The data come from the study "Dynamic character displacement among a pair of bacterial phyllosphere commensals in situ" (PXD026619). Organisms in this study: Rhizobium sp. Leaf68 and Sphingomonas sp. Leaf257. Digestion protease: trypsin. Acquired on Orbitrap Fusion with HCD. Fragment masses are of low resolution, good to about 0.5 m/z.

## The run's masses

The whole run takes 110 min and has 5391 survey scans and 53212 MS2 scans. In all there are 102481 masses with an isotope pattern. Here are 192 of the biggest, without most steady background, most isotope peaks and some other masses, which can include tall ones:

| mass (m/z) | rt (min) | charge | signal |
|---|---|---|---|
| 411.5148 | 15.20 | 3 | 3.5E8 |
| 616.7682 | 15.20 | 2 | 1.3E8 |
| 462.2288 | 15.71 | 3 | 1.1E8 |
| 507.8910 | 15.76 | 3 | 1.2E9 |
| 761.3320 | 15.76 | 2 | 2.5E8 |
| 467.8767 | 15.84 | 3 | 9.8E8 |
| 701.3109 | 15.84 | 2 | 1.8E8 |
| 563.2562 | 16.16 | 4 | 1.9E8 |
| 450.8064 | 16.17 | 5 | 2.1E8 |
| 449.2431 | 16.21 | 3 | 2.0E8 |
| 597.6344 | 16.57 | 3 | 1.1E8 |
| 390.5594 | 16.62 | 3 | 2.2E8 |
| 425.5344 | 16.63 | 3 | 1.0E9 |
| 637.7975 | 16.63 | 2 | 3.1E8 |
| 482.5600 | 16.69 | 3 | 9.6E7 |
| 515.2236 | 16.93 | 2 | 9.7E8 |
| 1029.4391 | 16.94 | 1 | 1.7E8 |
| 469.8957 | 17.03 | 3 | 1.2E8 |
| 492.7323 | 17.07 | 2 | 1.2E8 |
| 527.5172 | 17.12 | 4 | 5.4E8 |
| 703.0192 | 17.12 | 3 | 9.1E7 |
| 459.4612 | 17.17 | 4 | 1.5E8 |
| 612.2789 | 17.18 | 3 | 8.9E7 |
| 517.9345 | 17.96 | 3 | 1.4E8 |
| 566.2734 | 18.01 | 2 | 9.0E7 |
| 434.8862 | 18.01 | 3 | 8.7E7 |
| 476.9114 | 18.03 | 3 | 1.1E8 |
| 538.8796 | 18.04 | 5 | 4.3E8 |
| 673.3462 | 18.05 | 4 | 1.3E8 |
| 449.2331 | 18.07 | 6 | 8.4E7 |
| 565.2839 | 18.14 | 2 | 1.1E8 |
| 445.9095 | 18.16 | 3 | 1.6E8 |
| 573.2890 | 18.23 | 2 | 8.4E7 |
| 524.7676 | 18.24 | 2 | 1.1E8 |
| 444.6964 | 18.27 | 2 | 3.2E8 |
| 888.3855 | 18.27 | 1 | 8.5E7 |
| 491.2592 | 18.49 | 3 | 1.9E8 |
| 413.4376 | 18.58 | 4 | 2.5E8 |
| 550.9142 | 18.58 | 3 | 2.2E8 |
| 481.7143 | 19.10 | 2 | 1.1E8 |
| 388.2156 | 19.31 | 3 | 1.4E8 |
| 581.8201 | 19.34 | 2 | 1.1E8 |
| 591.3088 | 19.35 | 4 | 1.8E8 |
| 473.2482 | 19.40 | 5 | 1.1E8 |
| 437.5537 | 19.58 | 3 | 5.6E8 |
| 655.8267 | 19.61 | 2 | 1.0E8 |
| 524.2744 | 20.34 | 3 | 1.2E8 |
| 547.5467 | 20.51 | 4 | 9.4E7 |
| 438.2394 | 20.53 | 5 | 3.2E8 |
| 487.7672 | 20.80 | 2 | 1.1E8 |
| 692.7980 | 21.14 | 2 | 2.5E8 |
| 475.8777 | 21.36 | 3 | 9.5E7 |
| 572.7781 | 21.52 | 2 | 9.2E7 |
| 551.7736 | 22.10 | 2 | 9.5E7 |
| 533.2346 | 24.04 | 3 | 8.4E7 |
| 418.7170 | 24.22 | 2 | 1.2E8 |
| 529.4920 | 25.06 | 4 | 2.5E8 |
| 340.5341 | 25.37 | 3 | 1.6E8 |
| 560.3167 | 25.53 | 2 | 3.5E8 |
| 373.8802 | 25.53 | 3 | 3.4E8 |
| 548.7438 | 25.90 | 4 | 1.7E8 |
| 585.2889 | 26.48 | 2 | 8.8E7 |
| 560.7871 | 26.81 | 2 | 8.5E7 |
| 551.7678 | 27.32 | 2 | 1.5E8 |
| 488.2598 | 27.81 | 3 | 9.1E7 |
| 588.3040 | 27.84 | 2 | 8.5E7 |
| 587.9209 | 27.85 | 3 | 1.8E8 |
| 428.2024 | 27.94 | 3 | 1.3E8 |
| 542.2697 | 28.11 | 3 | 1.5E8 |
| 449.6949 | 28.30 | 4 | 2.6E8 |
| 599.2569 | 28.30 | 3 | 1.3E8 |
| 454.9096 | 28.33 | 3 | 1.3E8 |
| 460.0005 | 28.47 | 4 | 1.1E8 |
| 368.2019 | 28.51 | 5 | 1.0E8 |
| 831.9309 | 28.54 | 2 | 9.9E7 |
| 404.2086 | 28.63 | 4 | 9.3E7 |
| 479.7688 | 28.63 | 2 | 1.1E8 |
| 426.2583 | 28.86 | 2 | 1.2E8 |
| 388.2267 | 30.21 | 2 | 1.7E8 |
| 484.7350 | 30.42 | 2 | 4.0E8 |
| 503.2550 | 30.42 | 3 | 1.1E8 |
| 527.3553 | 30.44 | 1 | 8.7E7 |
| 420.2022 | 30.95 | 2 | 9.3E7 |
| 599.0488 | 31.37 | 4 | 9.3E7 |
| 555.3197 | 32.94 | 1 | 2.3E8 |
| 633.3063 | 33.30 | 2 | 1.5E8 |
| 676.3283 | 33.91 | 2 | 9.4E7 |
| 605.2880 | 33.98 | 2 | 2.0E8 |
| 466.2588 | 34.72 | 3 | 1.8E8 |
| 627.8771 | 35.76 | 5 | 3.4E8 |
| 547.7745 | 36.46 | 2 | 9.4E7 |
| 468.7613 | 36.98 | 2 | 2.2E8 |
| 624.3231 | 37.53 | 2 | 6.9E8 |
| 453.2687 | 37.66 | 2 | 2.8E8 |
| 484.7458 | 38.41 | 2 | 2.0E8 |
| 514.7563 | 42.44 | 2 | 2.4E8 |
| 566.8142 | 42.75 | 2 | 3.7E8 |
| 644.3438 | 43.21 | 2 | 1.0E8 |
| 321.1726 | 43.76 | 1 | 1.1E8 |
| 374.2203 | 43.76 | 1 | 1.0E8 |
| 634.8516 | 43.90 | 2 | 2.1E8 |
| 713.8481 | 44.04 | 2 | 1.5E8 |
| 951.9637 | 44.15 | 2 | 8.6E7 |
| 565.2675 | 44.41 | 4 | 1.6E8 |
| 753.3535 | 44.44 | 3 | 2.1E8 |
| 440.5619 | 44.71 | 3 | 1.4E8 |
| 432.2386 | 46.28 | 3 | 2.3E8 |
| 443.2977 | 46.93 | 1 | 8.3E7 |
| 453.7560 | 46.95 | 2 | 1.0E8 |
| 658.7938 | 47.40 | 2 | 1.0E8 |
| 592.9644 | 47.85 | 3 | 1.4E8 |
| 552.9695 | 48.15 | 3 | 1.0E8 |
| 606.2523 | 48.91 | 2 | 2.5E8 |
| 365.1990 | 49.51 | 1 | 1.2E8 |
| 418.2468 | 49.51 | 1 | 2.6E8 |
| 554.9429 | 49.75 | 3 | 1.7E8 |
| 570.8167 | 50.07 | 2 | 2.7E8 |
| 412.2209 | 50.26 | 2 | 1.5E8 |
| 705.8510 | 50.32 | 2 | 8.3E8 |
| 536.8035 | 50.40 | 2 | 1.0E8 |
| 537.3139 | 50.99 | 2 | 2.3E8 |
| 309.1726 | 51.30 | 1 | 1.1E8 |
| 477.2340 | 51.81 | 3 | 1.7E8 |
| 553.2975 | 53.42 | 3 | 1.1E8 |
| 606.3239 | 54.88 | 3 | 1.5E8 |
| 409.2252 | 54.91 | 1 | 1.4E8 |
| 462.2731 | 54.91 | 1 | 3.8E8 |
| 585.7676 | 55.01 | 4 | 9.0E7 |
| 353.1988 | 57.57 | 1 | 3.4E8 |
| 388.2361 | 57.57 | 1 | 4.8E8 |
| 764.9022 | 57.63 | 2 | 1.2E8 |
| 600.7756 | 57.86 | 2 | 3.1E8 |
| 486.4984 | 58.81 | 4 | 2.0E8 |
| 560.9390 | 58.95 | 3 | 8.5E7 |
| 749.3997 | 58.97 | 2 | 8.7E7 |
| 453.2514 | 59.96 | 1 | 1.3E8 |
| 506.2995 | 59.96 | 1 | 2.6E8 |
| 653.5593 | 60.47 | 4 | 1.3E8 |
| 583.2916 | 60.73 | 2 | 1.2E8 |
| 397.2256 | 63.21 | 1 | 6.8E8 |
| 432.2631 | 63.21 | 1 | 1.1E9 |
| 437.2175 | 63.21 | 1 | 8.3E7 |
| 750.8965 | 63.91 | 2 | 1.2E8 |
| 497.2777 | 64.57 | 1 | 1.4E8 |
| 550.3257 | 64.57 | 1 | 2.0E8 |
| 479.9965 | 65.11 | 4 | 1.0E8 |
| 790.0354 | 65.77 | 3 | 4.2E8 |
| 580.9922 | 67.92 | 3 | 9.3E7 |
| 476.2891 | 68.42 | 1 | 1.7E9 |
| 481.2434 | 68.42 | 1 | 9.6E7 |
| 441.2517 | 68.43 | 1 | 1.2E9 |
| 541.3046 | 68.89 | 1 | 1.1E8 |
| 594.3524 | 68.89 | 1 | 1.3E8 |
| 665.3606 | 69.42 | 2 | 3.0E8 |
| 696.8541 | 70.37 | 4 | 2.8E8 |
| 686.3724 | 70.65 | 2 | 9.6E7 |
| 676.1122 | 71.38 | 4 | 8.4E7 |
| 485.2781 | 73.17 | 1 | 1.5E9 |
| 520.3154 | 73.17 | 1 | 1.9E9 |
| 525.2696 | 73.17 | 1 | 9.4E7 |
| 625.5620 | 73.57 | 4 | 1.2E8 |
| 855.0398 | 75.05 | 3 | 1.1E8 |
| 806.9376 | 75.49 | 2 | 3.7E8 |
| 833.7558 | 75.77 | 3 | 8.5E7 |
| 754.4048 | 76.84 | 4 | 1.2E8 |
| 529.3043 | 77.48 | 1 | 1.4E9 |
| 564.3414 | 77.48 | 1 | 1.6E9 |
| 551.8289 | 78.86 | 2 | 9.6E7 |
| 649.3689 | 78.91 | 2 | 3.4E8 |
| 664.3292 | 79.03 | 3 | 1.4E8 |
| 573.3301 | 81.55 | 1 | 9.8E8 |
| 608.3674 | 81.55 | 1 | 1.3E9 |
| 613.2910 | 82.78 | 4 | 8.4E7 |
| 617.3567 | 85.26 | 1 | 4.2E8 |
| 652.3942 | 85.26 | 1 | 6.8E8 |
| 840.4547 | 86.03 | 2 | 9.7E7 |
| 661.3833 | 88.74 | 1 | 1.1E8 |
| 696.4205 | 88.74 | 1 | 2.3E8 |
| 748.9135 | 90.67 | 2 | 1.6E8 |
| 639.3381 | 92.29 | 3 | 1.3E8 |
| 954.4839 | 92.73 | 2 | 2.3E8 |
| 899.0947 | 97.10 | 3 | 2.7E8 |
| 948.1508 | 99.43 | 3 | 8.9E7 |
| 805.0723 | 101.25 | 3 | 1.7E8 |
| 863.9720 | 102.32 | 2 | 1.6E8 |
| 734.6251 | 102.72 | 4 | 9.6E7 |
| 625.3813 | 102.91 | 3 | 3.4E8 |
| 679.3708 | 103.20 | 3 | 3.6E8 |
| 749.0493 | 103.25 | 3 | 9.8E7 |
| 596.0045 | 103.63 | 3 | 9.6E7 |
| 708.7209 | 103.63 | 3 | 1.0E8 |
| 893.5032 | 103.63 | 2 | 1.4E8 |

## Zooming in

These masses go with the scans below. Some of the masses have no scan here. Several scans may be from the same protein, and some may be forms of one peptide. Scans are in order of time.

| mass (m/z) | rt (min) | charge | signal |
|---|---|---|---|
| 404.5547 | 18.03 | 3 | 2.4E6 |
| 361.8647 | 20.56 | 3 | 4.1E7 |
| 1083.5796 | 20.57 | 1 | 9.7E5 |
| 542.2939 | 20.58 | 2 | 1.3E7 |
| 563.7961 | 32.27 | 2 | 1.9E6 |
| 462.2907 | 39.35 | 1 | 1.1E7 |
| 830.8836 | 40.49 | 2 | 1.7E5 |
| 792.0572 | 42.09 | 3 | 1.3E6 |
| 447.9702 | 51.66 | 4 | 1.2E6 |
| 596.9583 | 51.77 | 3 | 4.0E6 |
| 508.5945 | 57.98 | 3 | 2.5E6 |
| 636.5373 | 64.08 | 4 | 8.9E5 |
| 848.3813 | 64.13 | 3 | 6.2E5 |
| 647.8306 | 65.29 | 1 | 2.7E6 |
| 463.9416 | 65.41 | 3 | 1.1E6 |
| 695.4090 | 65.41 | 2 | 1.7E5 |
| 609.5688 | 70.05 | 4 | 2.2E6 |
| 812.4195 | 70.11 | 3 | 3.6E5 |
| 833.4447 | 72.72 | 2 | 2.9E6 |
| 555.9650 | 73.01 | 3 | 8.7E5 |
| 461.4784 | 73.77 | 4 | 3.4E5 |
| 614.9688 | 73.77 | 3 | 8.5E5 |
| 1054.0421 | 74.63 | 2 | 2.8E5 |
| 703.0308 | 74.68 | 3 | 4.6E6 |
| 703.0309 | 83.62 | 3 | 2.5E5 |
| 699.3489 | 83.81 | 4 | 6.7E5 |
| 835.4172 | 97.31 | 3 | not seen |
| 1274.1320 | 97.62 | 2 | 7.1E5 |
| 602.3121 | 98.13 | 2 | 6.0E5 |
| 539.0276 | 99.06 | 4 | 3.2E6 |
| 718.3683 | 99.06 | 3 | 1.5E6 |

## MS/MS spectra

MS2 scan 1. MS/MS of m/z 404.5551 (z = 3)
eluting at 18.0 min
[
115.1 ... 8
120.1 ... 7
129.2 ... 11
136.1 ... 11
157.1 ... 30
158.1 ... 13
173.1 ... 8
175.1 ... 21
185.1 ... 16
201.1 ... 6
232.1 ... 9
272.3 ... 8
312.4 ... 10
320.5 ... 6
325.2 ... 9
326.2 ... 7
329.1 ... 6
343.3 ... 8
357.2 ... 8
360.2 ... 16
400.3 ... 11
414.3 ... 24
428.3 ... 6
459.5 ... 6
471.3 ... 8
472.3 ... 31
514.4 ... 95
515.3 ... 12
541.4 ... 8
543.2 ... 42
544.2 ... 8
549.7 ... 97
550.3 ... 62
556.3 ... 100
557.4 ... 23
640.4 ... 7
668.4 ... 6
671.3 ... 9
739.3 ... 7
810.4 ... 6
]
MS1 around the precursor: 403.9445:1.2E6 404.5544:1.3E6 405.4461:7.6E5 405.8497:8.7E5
Potential peptides:
#1 IAAERDPVQGR (prob. 99%)
From: Glycosyltransferase (HLV41_18295, A0A7Y7QZN4, Sphingomonas sanguinis)
Labelled peaks: 157.1 -> a_2+ or y_1-H2O+, 175.1 -> y_1+, 185.1 -> b_2+, 232.1 -> y_2+, 343.3 -> y_9+++ or y_3-NH3+, 357.2 -> a_4+, 360.2 -> y_3+, 414.3 -> y_7++, 514.4 -> y_9++, 541.4 -> b_5+, 549.7 -> y_10++, 556.3 -> y_5+, 557.4 -> y_5+ 13C, 671.3 -> y_6+, 810.4 -> y_7-NH3+

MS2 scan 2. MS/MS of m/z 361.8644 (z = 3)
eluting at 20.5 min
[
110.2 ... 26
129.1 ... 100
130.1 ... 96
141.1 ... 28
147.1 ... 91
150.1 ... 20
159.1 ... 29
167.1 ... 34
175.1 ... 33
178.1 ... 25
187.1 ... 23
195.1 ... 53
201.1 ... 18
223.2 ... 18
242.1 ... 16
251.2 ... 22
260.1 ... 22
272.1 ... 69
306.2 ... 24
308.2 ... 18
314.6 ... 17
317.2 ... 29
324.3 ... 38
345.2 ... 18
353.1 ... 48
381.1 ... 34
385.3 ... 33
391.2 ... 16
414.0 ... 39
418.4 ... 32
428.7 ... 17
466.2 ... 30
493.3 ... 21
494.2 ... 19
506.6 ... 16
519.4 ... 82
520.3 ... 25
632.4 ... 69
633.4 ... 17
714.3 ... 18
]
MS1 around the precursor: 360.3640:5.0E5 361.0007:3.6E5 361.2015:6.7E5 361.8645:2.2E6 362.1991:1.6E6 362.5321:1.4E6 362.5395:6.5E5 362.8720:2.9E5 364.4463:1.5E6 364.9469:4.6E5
Potential peptides:
#1 AGEGHITTGLK (prob. 99%)
From: SDR family NAD(P)-dependent oxidoreductase (N4G62_01630, A0ABU5LLC3, Sphingomonas sanguinis)
Labelled peaks: 110.2 -> imm(H), 129.1 -> b_2+, 147.1 -> y_1+, 251.2 -> y_5-H2O++ or y_7-H2O+++, 260.1 -> y_2+ or y_5++, 317.2 -> y_3+, 385.3 -> y_7++, 414.0 -> y_8++, 418.4 -> y_4+, 519.4 -> y_5+, 520.3 -> y_5+ 13C, 632.4 -> y_6+, 633.4 -> y_6+ 13C

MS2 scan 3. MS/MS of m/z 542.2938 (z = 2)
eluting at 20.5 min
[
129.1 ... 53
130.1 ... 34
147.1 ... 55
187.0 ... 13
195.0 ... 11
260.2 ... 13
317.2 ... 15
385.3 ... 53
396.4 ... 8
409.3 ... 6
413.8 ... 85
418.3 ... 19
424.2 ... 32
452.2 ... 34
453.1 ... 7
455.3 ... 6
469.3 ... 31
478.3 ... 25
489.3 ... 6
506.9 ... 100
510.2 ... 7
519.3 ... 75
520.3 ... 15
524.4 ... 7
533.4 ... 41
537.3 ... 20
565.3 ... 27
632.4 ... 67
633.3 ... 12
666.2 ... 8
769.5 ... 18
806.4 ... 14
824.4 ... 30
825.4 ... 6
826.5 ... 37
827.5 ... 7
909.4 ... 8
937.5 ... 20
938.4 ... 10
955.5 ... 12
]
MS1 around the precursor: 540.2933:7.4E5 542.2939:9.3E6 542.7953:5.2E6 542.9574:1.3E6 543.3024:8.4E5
Same neutral mass as scan 2, at another charge and at about the same time. Recurring here: scan 2's b_2+, y_1+, y_3+, y_4+, y_5+, y_6+, y_7++ and y_8++.
Potential peptides:
#1 AGEGHITTGLK (prob. 99%)
From: SDR family NAD(P)-dependent oxidoreductase (N4G62_01630, A0ABU5LLC3, Sphingomonas sanguinis)
Labelled peaks: 129.1 -> b_2+, 147.1 -> y_1+, 260.2 -> y_2+, 317.2 -> y_3+, 385.3 -> y_7++, 413.8 -> y_8++, 418.3 -> y_4+, 452.2 -> b_5+, 453.1 -> b_5+ 13C, 469.3 -> b_10++ or y_9-H2O++, 478.3 -> y_9++, 506.9 -> y_10++, 519.3 -> y_5+, 520.3 -> y_5+ 13C, 533.4 -> precursor-H2O++, 537.3 -> a_6+, 565.3 -> b_6+, 632.4 -> y_6+, 633.3 -> y_6+ 13C, 666.2 -> b_7+, 769.5 -> y_7+, 806.4 -> b_9-H2O+, 824.4 -> b_9+, 825.4 -> b_9+ 13C, 826.5 -> y_8+, 827.5 -> y_8+ 13C, 937.5 -> b_10+, 938.4 -> b_10+ 13C, 955.5 -> y_9+

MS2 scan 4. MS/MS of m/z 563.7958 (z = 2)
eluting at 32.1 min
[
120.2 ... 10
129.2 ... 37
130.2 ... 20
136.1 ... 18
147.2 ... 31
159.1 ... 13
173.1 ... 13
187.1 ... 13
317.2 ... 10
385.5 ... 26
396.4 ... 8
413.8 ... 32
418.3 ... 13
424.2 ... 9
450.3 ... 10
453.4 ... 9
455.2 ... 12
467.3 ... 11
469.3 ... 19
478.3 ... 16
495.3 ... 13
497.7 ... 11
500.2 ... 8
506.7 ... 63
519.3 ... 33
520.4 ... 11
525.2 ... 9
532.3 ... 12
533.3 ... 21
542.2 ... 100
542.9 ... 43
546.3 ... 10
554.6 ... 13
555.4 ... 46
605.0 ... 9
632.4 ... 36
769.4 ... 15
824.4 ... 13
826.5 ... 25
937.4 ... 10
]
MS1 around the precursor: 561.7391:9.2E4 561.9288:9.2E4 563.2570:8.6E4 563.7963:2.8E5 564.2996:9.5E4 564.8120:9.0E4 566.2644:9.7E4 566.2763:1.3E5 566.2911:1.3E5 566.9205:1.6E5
Against scan 3, this peptide measures about 43.00 Da heavier. Shared peaks include that scan's y_5+, y_6+, y_7+, y_7++, y_8+, y_8++, y_9++ and y_10++. Moved by the same mass: scan 3's b_5+ to 495.3.
Potential peptides:
#1 [Carbamyl]-AGEGHITTGLK (prob. 85%)
From: SDR family NAD(P)-dependent oxidoreductase (N4G62_01630, A0ABU5LLC3, Sphingomonas sanguinis)
Labelled peaks: 129.2 -> y_1-H2O+, 147.2 -> y_1+, 317.2 -> y_3+, 385.5 -> y_7++, 413.8 -> y_8++, 418.3 -> y_4+, 478.3 -> y_9++, 495.3 -> b_5+, 506.7 -> y_10++, 519.3 -> y_5+, 520.4 -> y_5+ 13C, 554.6 -> precursor-H2O++, 632.4 -> y_6+, 769.4 -> y_7+, 826.5 -> y_8+

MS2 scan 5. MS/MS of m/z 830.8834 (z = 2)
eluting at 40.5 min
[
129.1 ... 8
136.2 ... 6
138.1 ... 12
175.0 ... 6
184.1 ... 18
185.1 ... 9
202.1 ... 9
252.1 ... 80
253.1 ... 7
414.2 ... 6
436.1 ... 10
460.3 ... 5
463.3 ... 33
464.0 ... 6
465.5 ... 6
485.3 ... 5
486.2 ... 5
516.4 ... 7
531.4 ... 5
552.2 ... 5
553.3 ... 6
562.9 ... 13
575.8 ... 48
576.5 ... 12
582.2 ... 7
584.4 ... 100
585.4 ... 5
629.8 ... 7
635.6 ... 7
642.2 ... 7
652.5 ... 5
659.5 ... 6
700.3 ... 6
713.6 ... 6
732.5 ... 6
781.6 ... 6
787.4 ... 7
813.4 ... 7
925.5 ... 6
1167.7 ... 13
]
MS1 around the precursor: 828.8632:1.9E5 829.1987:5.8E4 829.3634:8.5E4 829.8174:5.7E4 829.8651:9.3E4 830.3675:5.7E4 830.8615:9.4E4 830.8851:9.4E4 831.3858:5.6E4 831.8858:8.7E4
Potential peptides: no peptide assigned

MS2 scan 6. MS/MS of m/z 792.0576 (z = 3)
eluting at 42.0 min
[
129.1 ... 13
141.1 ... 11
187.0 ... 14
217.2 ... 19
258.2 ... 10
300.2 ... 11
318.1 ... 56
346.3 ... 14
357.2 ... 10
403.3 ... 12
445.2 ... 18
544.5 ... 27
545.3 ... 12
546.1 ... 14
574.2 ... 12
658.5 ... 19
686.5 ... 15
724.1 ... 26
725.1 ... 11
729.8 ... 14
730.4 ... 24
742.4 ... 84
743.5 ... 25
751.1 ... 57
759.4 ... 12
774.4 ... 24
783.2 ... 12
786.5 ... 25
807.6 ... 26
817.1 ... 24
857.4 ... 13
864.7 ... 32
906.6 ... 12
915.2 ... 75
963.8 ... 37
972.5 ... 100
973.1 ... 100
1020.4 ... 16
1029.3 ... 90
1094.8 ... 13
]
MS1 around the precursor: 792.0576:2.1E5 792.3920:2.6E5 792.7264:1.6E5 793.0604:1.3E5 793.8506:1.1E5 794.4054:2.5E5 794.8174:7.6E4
Potential peptides: unknown

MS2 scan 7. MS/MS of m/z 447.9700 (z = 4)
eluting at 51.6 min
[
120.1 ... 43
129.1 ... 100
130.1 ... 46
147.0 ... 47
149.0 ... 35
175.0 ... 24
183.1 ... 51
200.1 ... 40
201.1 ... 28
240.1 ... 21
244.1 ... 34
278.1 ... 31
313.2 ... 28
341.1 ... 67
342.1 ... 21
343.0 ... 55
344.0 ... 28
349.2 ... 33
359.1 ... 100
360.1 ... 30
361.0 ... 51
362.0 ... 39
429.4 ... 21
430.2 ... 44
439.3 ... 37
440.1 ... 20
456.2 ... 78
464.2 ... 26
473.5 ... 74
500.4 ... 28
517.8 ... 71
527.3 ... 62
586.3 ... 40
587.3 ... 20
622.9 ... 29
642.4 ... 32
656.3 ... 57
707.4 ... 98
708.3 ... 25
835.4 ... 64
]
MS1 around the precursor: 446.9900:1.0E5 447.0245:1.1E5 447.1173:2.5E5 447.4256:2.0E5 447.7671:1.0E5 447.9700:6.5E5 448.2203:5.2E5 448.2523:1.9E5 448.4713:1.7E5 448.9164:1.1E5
Potential peptides:
#1 KDDPAEVAQKGWDAMK (prob. 99%)
From: SDR family NAD(P)-dependent oxidoreductase (N4G62_01630, A0ABU5LLC3, Sphingomonas sanguinis)
Labelled peaks: 129.1 -> y_1-H2O+, 147.0 -> y_1+, 175.0 -> y_3++, 244.1 -> b_2+, 278.1 -> y_2+, 341.1 -> b_3-H2O+, 349.2 -> y_3+, 359.1 -> b_3+, 360.1 -> b_3+ 13C, 456.2 -> b_4+, 464.2 -> y_4+, 517.8 -> y_9++, 527.3 -> b_5+, 622.9 -> y_11-H2O++, 656.3 -> b_6+, 707.4 -> y_6+, 708.3 -> y_6+ 13C, 835.4 -> y_7+

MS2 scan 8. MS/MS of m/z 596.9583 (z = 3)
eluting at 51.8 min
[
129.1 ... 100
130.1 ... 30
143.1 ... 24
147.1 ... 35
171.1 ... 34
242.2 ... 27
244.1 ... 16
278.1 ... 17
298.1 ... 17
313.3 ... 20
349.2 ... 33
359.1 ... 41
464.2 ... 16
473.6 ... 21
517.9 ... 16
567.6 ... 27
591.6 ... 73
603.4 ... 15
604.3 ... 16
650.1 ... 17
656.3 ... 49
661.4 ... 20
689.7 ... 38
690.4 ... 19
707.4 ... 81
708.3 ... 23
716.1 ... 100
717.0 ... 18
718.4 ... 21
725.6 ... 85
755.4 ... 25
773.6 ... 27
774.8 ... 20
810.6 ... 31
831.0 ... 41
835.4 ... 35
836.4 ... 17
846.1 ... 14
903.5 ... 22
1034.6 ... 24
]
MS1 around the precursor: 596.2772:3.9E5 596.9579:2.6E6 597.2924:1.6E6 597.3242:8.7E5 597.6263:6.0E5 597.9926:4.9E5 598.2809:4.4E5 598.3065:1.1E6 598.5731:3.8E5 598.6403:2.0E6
The same neutral mass as scan 7, at another charge and at about the same time. Recurring here: scan 7's b_6+, y_1+, y_2+, y_3+, y_4+, y_6+, y_7+ and y_9++.
Potential peptides:
#1 KDDPAEVAQKGWDAMK (prob. 99%)
From: SDR family NAD(P)-dependent oxidoreductase (N4G62_01630, A0ABU5LLC3, Sphingomonas sanguinis)
Labelled peaks: 129.1 -> y_1-H2O+, 147.1 -> y_1+, 244.1 -> b_2+, 278.1 -> y_2+, 349.2 -> y_3+, 359.1 -> b_3+, 464.2 -> y_4+, 517.9 -> y_9++, 567.6 -> y_10++, 656.3 -> b_6+, 690.4 -> y_6-NH3+, 707.4 -> y_6+, 708.3 -> y_6+ 13C, 716.1 -> y_13++, 755.4 -> b_7+, 773.6 -> y_14++, 831.0 -> y_15++, 835.4 -> y_7+, 836.4 -> y_7+ 13C, 1034.6 -> y_9+

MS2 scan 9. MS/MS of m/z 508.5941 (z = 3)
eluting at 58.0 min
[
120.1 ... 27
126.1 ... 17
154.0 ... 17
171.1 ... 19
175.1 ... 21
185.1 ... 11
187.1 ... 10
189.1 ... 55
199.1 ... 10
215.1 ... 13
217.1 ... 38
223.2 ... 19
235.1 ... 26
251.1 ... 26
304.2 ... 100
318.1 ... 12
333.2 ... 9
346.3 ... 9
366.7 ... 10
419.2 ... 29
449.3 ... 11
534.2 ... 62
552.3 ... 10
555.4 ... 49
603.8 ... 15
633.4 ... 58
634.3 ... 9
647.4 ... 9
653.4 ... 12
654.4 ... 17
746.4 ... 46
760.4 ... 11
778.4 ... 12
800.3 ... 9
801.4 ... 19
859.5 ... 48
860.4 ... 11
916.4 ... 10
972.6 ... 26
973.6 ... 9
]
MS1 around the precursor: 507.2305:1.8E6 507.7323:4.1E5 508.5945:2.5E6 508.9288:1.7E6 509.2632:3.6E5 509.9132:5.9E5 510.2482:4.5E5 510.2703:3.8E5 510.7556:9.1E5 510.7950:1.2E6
Potential peptides:
#1 SETPHLLLVDDER (prob. 99%)
From: Response regulator (N4G62_05735, A0ABU5LNM3, Sphingomonas sanguinis)
Labelled peaks: 175.1 -> y_1+, 189.1 -> a_2+, 199.1 -> b_2-H2O+, 217.1 -> b_2+, 304.2 -> y_2+, 318.1 -> b_3+, 333.2 -> b_6++, 419.2 -> y_3+, 534.2 -> y_4+, 552.3 -> b_5+, 555.4 -> y_9++, 603.8 -> y_10++, 633.4 -> y_5+, 634.3 -> y_5+ 13C, 654.4 -> y_11++, 746.4 -> y_6+, 760.4 -> b_7-H2O+, 778.4 -> b_7+, 859.5 -> y_7+, 860.4 -> y_7+ 13C, 972.6 -> y_8+, 973.6 -> y_8+ 13C

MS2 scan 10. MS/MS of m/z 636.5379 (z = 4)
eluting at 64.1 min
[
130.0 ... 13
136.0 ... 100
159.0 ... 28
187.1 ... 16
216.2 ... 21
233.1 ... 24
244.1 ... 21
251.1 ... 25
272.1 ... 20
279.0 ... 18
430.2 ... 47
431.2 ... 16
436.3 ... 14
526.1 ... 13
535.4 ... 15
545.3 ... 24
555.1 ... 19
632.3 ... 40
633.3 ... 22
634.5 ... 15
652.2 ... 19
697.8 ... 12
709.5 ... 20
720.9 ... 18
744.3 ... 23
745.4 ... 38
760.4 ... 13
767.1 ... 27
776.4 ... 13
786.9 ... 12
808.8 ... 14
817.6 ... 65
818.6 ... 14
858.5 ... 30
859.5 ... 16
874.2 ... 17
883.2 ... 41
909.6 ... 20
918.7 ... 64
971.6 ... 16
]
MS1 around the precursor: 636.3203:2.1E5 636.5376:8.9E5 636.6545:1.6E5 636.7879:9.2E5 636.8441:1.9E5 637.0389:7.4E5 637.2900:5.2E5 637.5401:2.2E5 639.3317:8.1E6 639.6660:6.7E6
Potential peptides:
#1 YDGEGWAMTDDGHHIILSDGTPR (prob. 99%)
From: Glutaminyl-peptide cyclotransferase (N4G62_03975, A0ABU5LMM7, Sphingomonas sanguinis)
Labelled peaks: 136.0 -> imm(Y), 159.0 -> imm(W), 187.1 -> y_3++, 251.1 -> a_2+, 272.1 -> y_2+, 279.0 -> b_2+, 430.2 -> y_4+, 431.2 -> y_4+ 13C, 545.3 -> y_5+, 632.3 -> y_6+, 633.3 -> y_6+ 13C, 652.2 -> y_12++, 709.5 -> y_13++, 745.4 -> y_7+, 767.1 -> y_14++, 786.9 -> b_14++, 817.6 -> y_15++, 858.5 -> y_8+, 859.5 -> y_8+ 13C, 883.2 -> y_16++, 909.6 -> y_17-H2O++, 918.7 -> y_17++, 971.6 -> y_9+

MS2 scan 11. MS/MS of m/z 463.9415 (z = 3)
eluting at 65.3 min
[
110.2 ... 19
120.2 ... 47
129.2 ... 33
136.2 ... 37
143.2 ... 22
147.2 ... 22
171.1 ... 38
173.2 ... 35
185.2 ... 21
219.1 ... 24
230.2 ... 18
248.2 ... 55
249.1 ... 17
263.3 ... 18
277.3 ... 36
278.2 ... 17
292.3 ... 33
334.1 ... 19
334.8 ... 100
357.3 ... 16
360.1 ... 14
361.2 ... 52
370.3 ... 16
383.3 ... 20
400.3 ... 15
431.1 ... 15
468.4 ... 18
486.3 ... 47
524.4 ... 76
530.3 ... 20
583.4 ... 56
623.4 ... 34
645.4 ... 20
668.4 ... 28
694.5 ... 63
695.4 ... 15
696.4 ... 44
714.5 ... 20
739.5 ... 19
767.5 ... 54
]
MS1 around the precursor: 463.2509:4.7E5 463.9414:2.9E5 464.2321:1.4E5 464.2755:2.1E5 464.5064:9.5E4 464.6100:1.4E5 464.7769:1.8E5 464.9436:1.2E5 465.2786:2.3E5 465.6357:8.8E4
Potential peptides:
#1 SIREPLAVYLTK (prob. 99%)
From: Response regulator (N4G62_05735, A0ABU5LNM3, Sphingomonas sanguinis)
Labelled peaks: 129.2 -> y_1-H2O+, 136.2 -> imm(Y), 147.2 -> y_1+, 173.2 -> a_2+, 230.2 -> y_2-H2O+, 248.2 -> y_2+, 292.3 -> b_5++, 357.3 -> b_3+, 361.2 -> y_3+, 468.4 -> b_4-H2O+, 486.3 -> b_4+, 524.4 -> y_4+, 583.4 -> b_5+, 623.4 -> y_5+, 694.5 -> y_6+, 695.4 -> y_6+ 13C, 696.4 -> b_6+, 767.5 -> b_7+

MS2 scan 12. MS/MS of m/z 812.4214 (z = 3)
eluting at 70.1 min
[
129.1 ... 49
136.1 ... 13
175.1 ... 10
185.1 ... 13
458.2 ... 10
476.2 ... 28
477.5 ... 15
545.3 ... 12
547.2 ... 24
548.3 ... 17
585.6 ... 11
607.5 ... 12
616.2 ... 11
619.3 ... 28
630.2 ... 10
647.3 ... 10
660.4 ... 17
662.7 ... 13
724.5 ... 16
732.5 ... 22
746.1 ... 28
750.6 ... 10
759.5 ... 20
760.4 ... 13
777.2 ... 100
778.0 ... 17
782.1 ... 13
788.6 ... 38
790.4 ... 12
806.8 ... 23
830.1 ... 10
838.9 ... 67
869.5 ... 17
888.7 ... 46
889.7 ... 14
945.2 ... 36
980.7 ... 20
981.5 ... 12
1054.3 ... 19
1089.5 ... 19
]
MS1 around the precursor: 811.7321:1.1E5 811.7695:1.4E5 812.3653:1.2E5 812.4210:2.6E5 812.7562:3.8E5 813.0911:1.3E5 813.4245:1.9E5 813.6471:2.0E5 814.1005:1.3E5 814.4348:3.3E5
Potential peptides:
#1 AEKFAIVTGASTGIGYHLAAC[Carbamidomethyl]AAR (prob. 99%)
From: a variant or close relative of SDR family NAD(P)-dependent oxidoreductase (N4G62_01630, A0ABU5LLC3, Sphingomonas sanguinis)
Labelled peaks: 136.1 -> imm(Y), 175.1 -> y_1+, 458.2 -> b_4-H2O+, 476.2 -> b_4+, 545.3 -> y_10++, 547.2 -> b_5+, 548.3 -> y_5+, 619.3 -> y_6+, 630.2 -> y_12++ or b_19+++, 660.4 -> b_6+, 724.5 -> y_14++, 732.5 -> y_7+, 746.1 -> y_22+++, 759.5 -> b_7+, 788.6 -> y_16++, 806.8 -> precursor-H2O+++, 830.1 -> y_17-H2O++, 838.9 -> y_17++, 869.5 -> y_8+, 888.7 -> y_18++, 945.2 -> y_19++, 980.7 -> y_20++, 1054.3 -> y_21++, 1089.5 -> y_10+

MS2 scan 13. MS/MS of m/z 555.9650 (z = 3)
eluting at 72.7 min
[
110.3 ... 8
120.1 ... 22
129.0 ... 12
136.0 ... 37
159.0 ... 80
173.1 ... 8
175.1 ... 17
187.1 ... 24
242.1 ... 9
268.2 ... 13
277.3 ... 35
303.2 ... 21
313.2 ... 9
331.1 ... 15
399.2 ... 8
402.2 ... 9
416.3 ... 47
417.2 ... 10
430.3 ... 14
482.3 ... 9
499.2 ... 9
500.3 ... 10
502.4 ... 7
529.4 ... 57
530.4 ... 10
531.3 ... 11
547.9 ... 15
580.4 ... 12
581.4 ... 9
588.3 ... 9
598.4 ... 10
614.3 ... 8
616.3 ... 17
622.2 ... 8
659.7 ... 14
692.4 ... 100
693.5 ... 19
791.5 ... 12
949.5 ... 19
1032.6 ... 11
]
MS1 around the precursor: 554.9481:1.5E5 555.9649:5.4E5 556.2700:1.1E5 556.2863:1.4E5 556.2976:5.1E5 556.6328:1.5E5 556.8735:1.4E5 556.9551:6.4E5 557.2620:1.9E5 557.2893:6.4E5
Potential peptides:
#1 SVDTNVTGTVYLLQR (prob. 99%)
From: SDR family NAD(P)-dependent oxidoreductase (N4G62_01630, A0ABU5LLC3, Sphingomonas sanguinis)
Labelled peaks: 136.0 -> imm(Y), 159.0 -> a_2+, 175.1 -> y_1+, 187.1 -> b_2+, 303.2 -> y_2+, 399.2 -> y_3-NH3+, 416.3 -> y_3+, 417.2 -> y_3+ 13C, 499.2 -> b_5-H2O+, 500.3 -> b_5-NH3+, 529.4 -> y_4+, 530.4 -> y_4+ 13C, 588.3 -> a_6+, 598.4 -> b_6-H2O+, 616.3 -> b_6+, 692.4 -> y_5+, 693.5 -> y_5+ 13C, 791.5 -> y_6+, 949.5 -> y_8+

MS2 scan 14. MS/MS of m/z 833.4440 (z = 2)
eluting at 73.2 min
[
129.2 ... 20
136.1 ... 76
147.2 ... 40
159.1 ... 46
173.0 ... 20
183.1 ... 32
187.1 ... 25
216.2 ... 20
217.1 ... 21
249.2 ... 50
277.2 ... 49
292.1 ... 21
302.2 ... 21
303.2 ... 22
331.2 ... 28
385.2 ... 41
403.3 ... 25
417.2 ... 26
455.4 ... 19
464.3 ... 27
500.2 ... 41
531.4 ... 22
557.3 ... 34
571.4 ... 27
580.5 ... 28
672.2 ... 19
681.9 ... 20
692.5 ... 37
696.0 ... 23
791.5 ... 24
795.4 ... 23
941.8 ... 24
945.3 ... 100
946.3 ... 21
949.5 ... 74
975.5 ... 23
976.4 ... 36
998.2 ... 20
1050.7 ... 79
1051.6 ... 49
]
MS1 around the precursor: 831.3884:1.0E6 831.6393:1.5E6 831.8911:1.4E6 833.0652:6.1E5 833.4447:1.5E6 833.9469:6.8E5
The same neutral mass as scan 13, in a different charge state and at about the same time. Shared peaks include that scan's b_2+, y_2+, y_5+, y_6+ and y_8+.
Potential peptides:
#1 SVDTNVTGTVYLLQR (prob. 99%)
From: SDR family NAD(P)-dependent oxidoreductase (N4G62_01630, A0ABU5LLC3, Sphingomonas sanguinis)
Labelled peaks: 136.1 -> imm(Y), 159.1 -> a_2+, 187.1 -> b_2+, 302.2 -> b_3+, 303.2 -> y_2+, 385.2 -> b_4-H2O+, 403.3 -> b_4+, 500.2 -> b_5-NH3+, 692.5 -> y_5+, 791.5 -> y_6+, 949.5 -> y_8+, 1050.7 -> y_9+, 1051.6 -> y_9+ 13C

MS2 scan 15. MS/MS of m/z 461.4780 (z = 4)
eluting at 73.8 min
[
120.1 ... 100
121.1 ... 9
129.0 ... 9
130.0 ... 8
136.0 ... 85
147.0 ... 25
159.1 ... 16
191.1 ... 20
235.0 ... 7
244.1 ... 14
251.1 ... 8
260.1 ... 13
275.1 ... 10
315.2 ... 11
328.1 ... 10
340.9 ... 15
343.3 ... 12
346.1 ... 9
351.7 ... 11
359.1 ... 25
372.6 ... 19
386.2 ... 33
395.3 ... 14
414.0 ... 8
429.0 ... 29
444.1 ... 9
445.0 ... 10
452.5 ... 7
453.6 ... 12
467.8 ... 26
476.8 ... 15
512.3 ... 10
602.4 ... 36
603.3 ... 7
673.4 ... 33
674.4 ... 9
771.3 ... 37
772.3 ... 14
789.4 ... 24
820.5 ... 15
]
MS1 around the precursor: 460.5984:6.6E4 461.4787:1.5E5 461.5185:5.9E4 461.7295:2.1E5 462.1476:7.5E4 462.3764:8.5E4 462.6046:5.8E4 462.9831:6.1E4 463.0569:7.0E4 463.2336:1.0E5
Potential peptides:
#1 HHAPDSGSYAFAGWVLK (prob. 99%)
From: Response regulator (N4G62_05735, A0ABU5LNM3, Sphingomonas sanguinis)
Labelled peaks: 120.1 -> imm(F), 129.0 -> y_1-H2O+ or b_2-H2O++, 136.0 -> imm(Y), 147.0 -> y_1+, 159.1 -> imm(W), 260.1 -> y_2+, 275.1 -> b_2+, 328.1 -> b_3-H2O+, 346.1 -> b_3+, 351.7 -> b_7++, 359.1 -> y_3+, 386.2 -> b_8-H2O++, 395.3 -> b_8++, 467.8 -> b_9-H2O++, 476.8 -> b_9++, 512.3 -> b_10++, 602.4 -> y_5+, 603.3 -> y_5+ 13C, 673.4 -> y_6+, 674.4 -> y_6+ 13C, 771.3 -> b_8-H2O+, 772.3 -> b_8-H2O+ 13C, 789.4 -> b_8+, 820.5 -> y_7+

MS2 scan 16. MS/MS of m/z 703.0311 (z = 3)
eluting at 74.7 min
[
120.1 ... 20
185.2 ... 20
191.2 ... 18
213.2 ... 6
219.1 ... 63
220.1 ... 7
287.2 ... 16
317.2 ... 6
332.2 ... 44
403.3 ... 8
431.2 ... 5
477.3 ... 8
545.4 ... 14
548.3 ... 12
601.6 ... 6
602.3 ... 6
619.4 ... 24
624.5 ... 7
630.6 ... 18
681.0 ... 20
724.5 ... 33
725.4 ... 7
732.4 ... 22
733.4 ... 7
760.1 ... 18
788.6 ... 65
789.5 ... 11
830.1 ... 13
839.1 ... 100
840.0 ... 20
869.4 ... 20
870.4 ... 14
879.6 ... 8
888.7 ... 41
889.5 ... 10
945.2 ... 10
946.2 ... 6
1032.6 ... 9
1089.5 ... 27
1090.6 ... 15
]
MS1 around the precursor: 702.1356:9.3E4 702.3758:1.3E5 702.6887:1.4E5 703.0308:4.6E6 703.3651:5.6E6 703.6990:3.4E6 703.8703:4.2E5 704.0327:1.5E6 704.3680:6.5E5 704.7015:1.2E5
Compared with scan 12, the neutral mass is about 328.17 Da lighter. Shared peaks include scan 12's y_8+, y_10+, y_10++, y_14++, y_16++, y_17++, y_18++ and y_19++. Moved by the same mass: scan 12's b_5+ to 219.1 (b_2+ here), b_6+ to 332.2 (b_3+ here), b_7+ to 431.2 (b_4+ here).
Potential peptides:
#1 FAIVTGASTGIGYHLAAC[Carbamidomethyl]AAR (prob. 99%)
From: SDR family NAD(P)-dependent oxidoreductase (N4G62_01630, A0ABU5LLC3, Sphingomonas sanguinis)
Labelled peaks: 120.1 -> imm(F), 191.2 -> a_2+, 219.1 -> b_2+, 317.2 -> y_3+, 332.2 -> b_3+, 403.3 -> a_4+, 431.2 -> b_4+, 477.3 -> y_4+, 545.4 -> y_10++, 548.3 -> y_5+, 601.6 -> y_11++, 619.4 -> y_6+, 630.6 -> y_12++ or y_19+++, 681.0 -> y_13++, 724.5 -> y_14++, 732.4 -> y_7+, 733.4 -> y_7+ 13C, 760.1 -> y_15++, 788.6 -> y_16++, 830.1 -> y_17-H2O++, 839.1 -> y_17++, 869.4 -> y_8+, 870.4 -> y_8+ 13C, 879.6 -> y_18-H2O++, 888.7 -> y_18++, 945.2 -> y_19++, 1032.6 -> y_9+, 1089.5 -> y_10+, 1090.6 -> y_10+ 13C

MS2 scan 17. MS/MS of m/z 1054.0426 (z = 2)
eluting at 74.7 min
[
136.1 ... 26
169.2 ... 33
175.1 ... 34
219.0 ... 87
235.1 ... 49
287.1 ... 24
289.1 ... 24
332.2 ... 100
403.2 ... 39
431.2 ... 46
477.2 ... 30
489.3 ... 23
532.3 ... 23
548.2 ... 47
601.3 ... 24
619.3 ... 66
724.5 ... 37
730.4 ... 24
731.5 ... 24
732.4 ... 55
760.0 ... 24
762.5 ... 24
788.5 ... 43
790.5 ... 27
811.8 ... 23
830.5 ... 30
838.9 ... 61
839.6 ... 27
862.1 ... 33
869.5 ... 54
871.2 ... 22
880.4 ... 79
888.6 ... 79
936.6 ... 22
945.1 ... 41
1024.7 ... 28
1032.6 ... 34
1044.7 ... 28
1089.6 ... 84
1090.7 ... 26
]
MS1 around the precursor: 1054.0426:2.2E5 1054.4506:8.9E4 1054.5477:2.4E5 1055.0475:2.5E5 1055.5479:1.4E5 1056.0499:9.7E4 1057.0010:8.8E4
The same neutral mass as scan 16, at another charge and at about the same time. The peaks in common include that scan's y_9+, y_10+, y_14++, y_15++, y_16++, y_17++, y_18++ and y_19++.
Potential peptides:
#1 FAIVTGASTGIGYHLAAC[Carbamidomethyl]AAR (prob. 99%)
From: SDR family NAD(P)-dependent oxidoreductase (N4G62_01630, A0ABU5LLC3, Sphingomonas sanguinis)
Labelled peaks: 136.1 -> imm(Y), 175.1 -> y_1+, 219.0 -> b_2+, 332.2 -> b_3+, 431.2 -> b_4+, 477.2 -> y_4+, 532.3 -> b_5+, 548.2 -> y_5+, 601.3 -> y_6-H2O+, 619.3 -> y_6+, 724.5 -> y_14++, 730.4 -> b_8-NH3+, 732.4 -> y_7+, 760.0 -> y_15++, 788.5 -> y_16++, 830.5 -> b_9-H2O+, 838.9 -> y_17++, 869.5 -> y_8+, 888.6 -> y_18++, 945.1 -> y_19++, 1032.6 -> y_9+, 1089.6 -> y_10+, 1090.7 -> y_10+ 13C

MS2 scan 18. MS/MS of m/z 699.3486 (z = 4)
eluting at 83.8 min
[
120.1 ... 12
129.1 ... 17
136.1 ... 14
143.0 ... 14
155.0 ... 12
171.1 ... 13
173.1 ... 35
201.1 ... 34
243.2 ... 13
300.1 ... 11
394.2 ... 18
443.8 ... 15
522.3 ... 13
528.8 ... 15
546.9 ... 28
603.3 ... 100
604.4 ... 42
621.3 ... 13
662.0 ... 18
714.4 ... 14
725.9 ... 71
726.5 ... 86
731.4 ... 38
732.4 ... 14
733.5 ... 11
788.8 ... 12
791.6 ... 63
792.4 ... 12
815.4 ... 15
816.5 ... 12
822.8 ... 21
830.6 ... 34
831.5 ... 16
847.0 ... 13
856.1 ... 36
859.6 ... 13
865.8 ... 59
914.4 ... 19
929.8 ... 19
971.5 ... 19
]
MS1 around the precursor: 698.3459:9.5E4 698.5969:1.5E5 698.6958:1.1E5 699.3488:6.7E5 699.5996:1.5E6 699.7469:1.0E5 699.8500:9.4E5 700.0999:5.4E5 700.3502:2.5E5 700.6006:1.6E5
Potential peptides:
#1 AEETDRIVGLEMGADDYVVKPFSPR (prob. 99%)
From: Response regulator (N4G62_05735, A0ABU5LNM3, Sphingomonas sanguinis)
Labelled peaks: 120.1 -> imm(F), 136.1 -> imm(Y), 173.1 -> a_2+, 201.1 -> b_2+, 546.9 -> y_9++, 603.3 -> y_5+, 604.4 -> y_5+ 13C, 662.0 -> y_11++, 714.4 -> y_6-NH3+, 725.9 -> y_13++, 731.4 -> y_6+, 732.4 -> y_6+ 13C, 788.8 -> y_21+++, 791.6 -> y_14++, 815.4 -> b_7+, 830.6 -> y_7+, 831.5 -> y_7+ 13C, 847.0 -> y_15-H2O++, 856.1 -> y_15++, 865.8 -> y_23+++, 914.4 -> b_8+, 971.5 -> b_9+

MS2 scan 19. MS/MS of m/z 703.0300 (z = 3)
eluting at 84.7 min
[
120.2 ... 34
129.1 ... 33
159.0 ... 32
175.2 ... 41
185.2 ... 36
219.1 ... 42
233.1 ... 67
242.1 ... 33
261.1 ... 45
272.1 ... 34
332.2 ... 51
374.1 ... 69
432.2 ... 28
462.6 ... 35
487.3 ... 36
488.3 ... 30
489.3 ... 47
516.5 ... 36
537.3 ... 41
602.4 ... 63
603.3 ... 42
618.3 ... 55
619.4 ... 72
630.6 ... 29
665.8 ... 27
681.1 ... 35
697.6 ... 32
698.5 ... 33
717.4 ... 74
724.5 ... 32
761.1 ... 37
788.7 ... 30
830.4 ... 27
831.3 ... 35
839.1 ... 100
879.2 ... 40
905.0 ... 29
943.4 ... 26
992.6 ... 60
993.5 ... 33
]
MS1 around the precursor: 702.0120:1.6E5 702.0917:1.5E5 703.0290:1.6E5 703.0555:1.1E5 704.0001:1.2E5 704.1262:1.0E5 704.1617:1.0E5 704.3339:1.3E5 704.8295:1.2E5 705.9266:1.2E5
Same neutral mass as scan 17, in a different charge state, but 10 min later. The peaks in common include that scan's b_2+, b_3+, y_1+, y_6+, y_14++, y_16++ and y_17++.
Potential peptides:
#1 FAIVTGASTGIGYHLAAC[Carbamidomethyl]AAR (prob. 99%)
From: SDR family NAD(P)-dependent oxidoreductase (N4G62_01630, A0ABU5LLC3, Sphingomonas sanguinis)
Labelled peaks: 120.2 -> imm(F), 175.2 -> y_1+, 219.1 -> b_2+, 332.2 -> b_3+, 619.4 -> y_6+, 630.6 -> y_12++ or y_19+++, 681.1 -> y_13++, 724.5 -> y_14++, 788.7 -> y_16++, 839.1 -> y_17++

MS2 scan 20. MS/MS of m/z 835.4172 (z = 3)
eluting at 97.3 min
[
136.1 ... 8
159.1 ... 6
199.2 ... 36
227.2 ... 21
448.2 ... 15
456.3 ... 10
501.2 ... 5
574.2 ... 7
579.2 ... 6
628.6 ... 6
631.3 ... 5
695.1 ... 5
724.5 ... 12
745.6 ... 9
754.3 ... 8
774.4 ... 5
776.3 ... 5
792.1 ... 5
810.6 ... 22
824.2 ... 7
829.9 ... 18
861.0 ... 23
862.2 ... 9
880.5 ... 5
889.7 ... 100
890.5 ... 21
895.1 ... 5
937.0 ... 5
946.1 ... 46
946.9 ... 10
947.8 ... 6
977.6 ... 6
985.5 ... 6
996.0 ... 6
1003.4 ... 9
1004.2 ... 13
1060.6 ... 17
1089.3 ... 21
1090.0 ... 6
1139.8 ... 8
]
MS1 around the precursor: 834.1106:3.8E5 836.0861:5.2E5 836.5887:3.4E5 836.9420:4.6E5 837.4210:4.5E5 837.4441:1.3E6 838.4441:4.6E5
Potential peptides:
#1 LLTGNDLGTGDVVWWTGRDWSR (prob. 99%)
From: DUF2849 domain-containing protein (HKX05_04110, A0A7Y7QV47, Sphingomonas sanguinis)
Labelled peaks: 159.1 -> imm(W), 199.2 -> a_2+, 227.2 -> b_2+, 448.2 -> y_3+, 628.6 -> b_13++, 631.3 -> y_16+++, 724.5 -> y_11++, 776.3 -> y_6+, 810.6 -> y_13++, 861.0 -> y_14++, 880.5 -> y_15-H2O++, 889.7 -> y_15++, 937.0 -> y_16-H2O++, 946.1 -> y_16++, 1003.4 -> y_17++, 1060.6 -> y_18++, 1089.3 -> y_19++, 1139.8 -> y_20++

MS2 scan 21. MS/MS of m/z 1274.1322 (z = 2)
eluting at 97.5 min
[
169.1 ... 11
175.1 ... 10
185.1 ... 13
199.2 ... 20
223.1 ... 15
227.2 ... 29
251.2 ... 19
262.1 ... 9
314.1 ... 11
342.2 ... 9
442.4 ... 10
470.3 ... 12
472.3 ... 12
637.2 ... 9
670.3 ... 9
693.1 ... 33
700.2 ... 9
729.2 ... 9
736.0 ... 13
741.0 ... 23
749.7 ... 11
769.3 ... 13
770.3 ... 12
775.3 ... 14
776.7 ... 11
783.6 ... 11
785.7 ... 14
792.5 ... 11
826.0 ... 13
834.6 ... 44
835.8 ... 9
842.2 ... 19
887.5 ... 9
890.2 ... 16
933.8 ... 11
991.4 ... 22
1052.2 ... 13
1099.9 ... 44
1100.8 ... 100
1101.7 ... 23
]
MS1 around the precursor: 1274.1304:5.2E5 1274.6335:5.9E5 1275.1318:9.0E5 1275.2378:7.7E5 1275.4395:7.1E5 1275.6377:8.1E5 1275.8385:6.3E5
Potential peptides: not identified

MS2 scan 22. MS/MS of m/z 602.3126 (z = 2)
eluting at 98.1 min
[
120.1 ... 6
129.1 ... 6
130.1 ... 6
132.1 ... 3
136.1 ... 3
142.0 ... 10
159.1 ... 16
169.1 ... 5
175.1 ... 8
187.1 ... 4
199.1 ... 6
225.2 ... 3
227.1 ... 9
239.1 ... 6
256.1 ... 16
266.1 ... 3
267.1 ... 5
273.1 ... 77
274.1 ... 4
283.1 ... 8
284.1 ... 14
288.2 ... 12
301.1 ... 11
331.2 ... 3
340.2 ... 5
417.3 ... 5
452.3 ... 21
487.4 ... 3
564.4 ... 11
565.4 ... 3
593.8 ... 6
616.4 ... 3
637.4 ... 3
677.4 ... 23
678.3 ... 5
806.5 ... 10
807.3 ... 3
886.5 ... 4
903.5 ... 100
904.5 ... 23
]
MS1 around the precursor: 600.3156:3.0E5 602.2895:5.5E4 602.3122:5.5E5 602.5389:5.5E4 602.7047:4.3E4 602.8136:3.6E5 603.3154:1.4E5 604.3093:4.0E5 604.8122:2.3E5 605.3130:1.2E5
Potential peptides:
#1 NWPELFEIR (prob. 99%)
From: Glutaminyl-peptide cyclotransferase (N4G62_03975, A0ABU5LMM7, Sphingomonas sanguinis)
Labelled peaks: 120.1 -> imm(F), 159.1 -> imm(W), 175.1 -> y_1+, 273.1 -> a_2+, 283.1 -> b_2-H2O+, 284.1 -> b_2-NH3+, 288.2 -> y_2+, 301.1 -> b_2+, 417.3 -> y_3+, 452.3 -> y_7++, 564.4 -> y_4+, 565.4 -> y_4+ 13C, 677.4 -> y_5+, 678.3 -> y_5+ 13C, 806.5 -> y_6+, 807.3 -> y_6+ 13C, 886.5 -> y_7-NH3+, 903.5 -> y_7+, 904.5 -> y_7+ 13C

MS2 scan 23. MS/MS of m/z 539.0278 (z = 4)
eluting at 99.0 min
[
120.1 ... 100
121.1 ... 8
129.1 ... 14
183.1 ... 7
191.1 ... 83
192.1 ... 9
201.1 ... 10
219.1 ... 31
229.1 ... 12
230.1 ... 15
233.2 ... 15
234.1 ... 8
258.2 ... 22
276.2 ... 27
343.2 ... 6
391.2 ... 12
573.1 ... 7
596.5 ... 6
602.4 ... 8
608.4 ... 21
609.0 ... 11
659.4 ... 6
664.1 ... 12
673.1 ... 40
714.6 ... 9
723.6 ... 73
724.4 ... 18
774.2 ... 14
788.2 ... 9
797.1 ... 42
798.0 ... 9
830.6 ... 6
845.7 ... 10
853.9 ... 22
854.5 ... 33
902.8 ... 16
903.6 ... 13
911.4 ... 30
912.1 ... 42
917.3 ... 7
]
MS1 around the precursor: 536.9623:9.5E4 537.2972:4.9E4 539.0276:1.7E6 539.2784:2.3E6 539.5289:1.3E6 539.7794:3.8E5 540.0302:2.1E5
Potential peptides:
#1 AFIDNFTEALRNELKDEK (prob. 99%)
From: SDR family NAD(P)-dependent oxidoreductase (N4G62_01630, A0ABU5LLC3, Sphingomonas sanguinis)
Labelled peaks: 120.1 -> imm(F), 129.1 -> y_1-H2O+, 191.1 -> a_2+, 201.1 -> b_2-H2O+, 219.1 -> b_2+, 258.2 -> y_2-H2O+, 276.2 -> y_2+, 391.2 -> y_3+, 573.1 -> y_9++, 608.4 -> y_10++ or y_15+++, 673.1 -> y_11++, 714.6 -> y_12-H2O++, 723.6 -> y_12++, 797.1 -> y_13++, 853.9 -> y_14++, 911.4 -> y_15++

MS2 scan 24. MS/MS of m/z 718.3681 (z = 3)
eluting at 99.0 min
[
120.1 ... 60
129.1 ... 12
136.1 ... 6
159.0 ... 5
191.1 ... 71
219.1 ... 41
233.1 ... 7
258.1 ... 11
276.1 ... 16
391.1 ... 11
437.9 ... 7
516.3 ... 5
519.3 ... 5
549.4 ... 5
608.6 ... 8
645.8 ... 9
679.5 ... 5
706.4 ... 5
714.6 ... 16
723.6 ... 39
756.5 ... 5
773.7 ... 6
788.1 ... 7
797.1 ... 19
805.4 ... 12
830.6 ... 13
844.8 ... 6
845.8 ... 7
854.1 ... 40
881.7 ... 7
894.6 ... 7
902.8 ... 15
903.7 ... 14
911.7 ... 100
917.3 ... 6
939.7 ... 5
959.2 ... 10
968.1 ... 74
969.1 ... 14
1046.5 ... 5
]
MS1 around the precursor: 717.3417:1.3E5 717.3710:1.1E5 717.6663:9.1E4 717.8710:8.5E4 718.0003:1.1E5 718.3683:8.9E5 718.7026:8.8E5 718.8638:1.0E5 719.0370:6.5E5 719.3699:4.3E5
Same neutral mass as scan 23, in a different charge state and at about the same time. The peaks in common include that scan's b_2+, y_2+, y_3+, y_12++, y_13++, y_14++ and y_15++.
Potential peptides:
#1 AFIDNFTEALRNELKDEK (prob. 99%)
From: SDR family NAD(P)-dependent oxidoreductase (N4G62_01630, A0ABU5LLC3, Sphingomonas sanguinis)
Labelled peaks: 120.1 -> imm(F), 129.1 -> y_1-H2O+, 191.1 -> a_2+, 219.1 -> b_2+, 258.1 -> y_2-H2O+, 276.1 -> y_2+, 391.1 -> y_3+, 516.3 -> y_8++, 519.3 -> y_4+, 608.6 -> y_10++, 645.8 -> y_16+++, 714.6 -> y_12-H2O++, 723.6 -> y_12++, 788.1 -> y_13-H2O++, 797.1 -> y_13++, 854.1 -> y_14++, 902.8 -> y_15-H2O++ or y_15-NH3++, 911.7 -> y_15++, 939.7 -> b_16++, 959.2 -> y_16-H2O++, 968.1 -> y_16++

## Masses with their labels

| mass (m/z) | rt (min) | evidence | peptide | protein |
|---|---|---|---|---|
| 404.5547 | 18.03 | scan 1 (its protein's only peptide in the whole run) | IAAERDPVQGR | Glycosyltransferase (A0A7Y7QZN4) (rests on one peptide) |
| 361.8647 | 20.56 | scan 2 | AGEGHITTGLK | SDR family NAD(P)-dependent oxidoreductase (A0ABU5LLC3) |
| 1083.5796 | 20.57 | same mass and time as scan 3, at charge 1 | AGEGHITTGLK | SDR family NAD(P)-dependent oxidoreductase (A0ABU5LLC3) |
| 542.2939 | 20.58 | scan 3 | AGEGHITTGLK | SDR family NAD(P)-dependent oxidoreductase (A0ABU5LLC3) |
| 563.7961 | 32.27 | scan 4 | [Carbamyl]-AGEGHITTGLK | SDR family NAD(P)-dependent oxidoreductase (A0ABU5LLC3) |
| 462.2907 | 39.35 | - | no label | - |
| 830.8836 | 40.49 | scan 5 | no label | - |
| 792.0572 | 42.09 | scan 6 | no label | - |
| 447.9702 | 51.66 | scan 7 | KDDPAEVAQKGWDAMK | SDR family NAD(P)-dependent oxidoreductase (A0ABU5LLC3) |
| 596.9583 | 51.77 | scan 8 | KDDPAEVAQKGWDAMK | SDR family NAD(P)-dependent oxidoreductase (A0ABU5LLC3) |
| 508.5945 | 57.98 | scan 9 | SETPHLLLVDDER | Response regulator (A0ABU5LNM3) |
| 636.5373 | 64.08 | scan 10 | YDGEGWAMTDDGHHIILSDGTPR | Glutaminyl-peptide cyclotransferase (A0ABU5LMM7) |
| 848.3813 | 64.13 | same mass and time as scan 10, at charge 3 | YDGEGWAMTDDGHHIILSDGTPR | Glutaminyl-peptide cyclotransferase (A0ABU5LMM7) |
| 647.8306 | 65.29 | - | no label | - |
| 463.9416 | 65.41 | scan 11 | SIREPLAVYLTK | Response regulator (A0ABU5LNM3) |
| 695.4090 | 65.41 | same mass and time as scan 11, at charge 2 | SIREPLAVYLTK | Response regulator (A0ABU5LNM3) |
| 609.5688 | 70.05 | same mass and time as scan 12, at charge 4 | AEKFAIVTGASTGIGYHLAAC[Carbamidomethyl]AAR | a variant or close relative of SDR family NAD(P)-dependent oxidoreductase (A0ABU5LLC3) |
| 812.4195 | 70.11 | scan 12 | AEKFAIVTGASTGIGYHLAAC[Carbamidomethyl]AAR | a variant or close relative of SDR family NAD(P)-dependent oxidoreductase (A0ABU5LLC3) |
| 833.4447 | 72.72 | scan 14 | SVDTNVTGTVYLLQR | SDR family NAD(P)-dependent oxidoreductase (A0ABU5LLC3) |
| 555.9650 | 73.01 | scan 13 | SVDTNVTGTVYLLQR | SDR family NAD(P)-dependent oxidoreductase (A0ABU5LLC3) |
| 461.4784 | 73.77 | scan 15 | HHAPDSGSYAFAGWVLK | Response regulator (A0ABU5LNM3) |
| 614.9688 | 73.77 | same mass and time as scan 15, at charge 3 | HHAPDSGSYAFAGWVLK | Response regulator (A0ABU5LNM3) |
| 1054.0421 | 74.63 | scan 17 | FAIVTGASTGIGYHLAAC[Carbamidomethyl]AAR | SDR family NAD(P)-dependent oxidoreductase (A0ABU5LLC3) |
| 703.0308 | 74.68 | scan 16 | FAIVTGASTGIGYHLAAC[Carbamidomethyl]AAR | SDR family NAD(P)-dependent oxidoreductase (A0ABU5LLC3) |
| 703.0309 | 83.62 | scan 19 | FAIVTGASTGIGYHLAAC[Carbamidomethyl]AAR | SDR family NAD(P)-dependent oxidoreductase (A0ABU5LLC3) |
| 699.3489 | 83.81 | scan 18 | AEETDRIVGLEMGADDYVVKPFSPR | Response regulator (A0ABU5LNM3) |
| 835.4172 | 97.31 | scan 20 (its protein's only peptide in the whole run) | LLTGNDLGTGDVVWWTGRDWSR | DUF2849 domain-containing protein (A0A7Y7QV47) (rests on one peptide) |
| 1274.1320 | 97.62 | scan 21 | no label | - |
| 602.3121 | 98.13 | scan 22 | NWPELFEIR | Glutaminyl-peptide cyclotransferase (A0ABU5LMM7) |
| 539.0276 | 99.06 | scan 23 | AFIDNFTEALRNELKDEK | SDR family NAD(P)-dependent oxidoreductase (A0ABU5LLC3) |
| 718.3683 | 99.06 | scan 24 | AFIDNFTEALRNELKDEK | SDR family NAD(P)-dependent oxidoreductase (A0ABU5LLC3) |

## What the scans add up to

- Scans 2, 3, 4, 7, 8, 12, 13, 14, 16, 17, 19, 23 and 24: 6 peptides of SDR family NAD(P)-dependent oxidoreductase (N4G62_01630, A0ABU5LLC3, Sphingomonas sanguinis) or of its close relatives.
- Scans 9, 11, 15 and 18: 4 peptides of Response regulator (N4G62_05735, A0ABU5LNM3, Sphingomonas sanguinis). These scans cover residues 2-26, 85-109 and 129-145 of its 239 residues.
- Scans 10 and 22: 2 peptides of Glutaminyl-peptide cyclotransferase (N4G62_03975, A0ABU5LMM7, Sphingomonas sanguinis). These scans cover residues 128-150 and 247-255 of its 261 residues.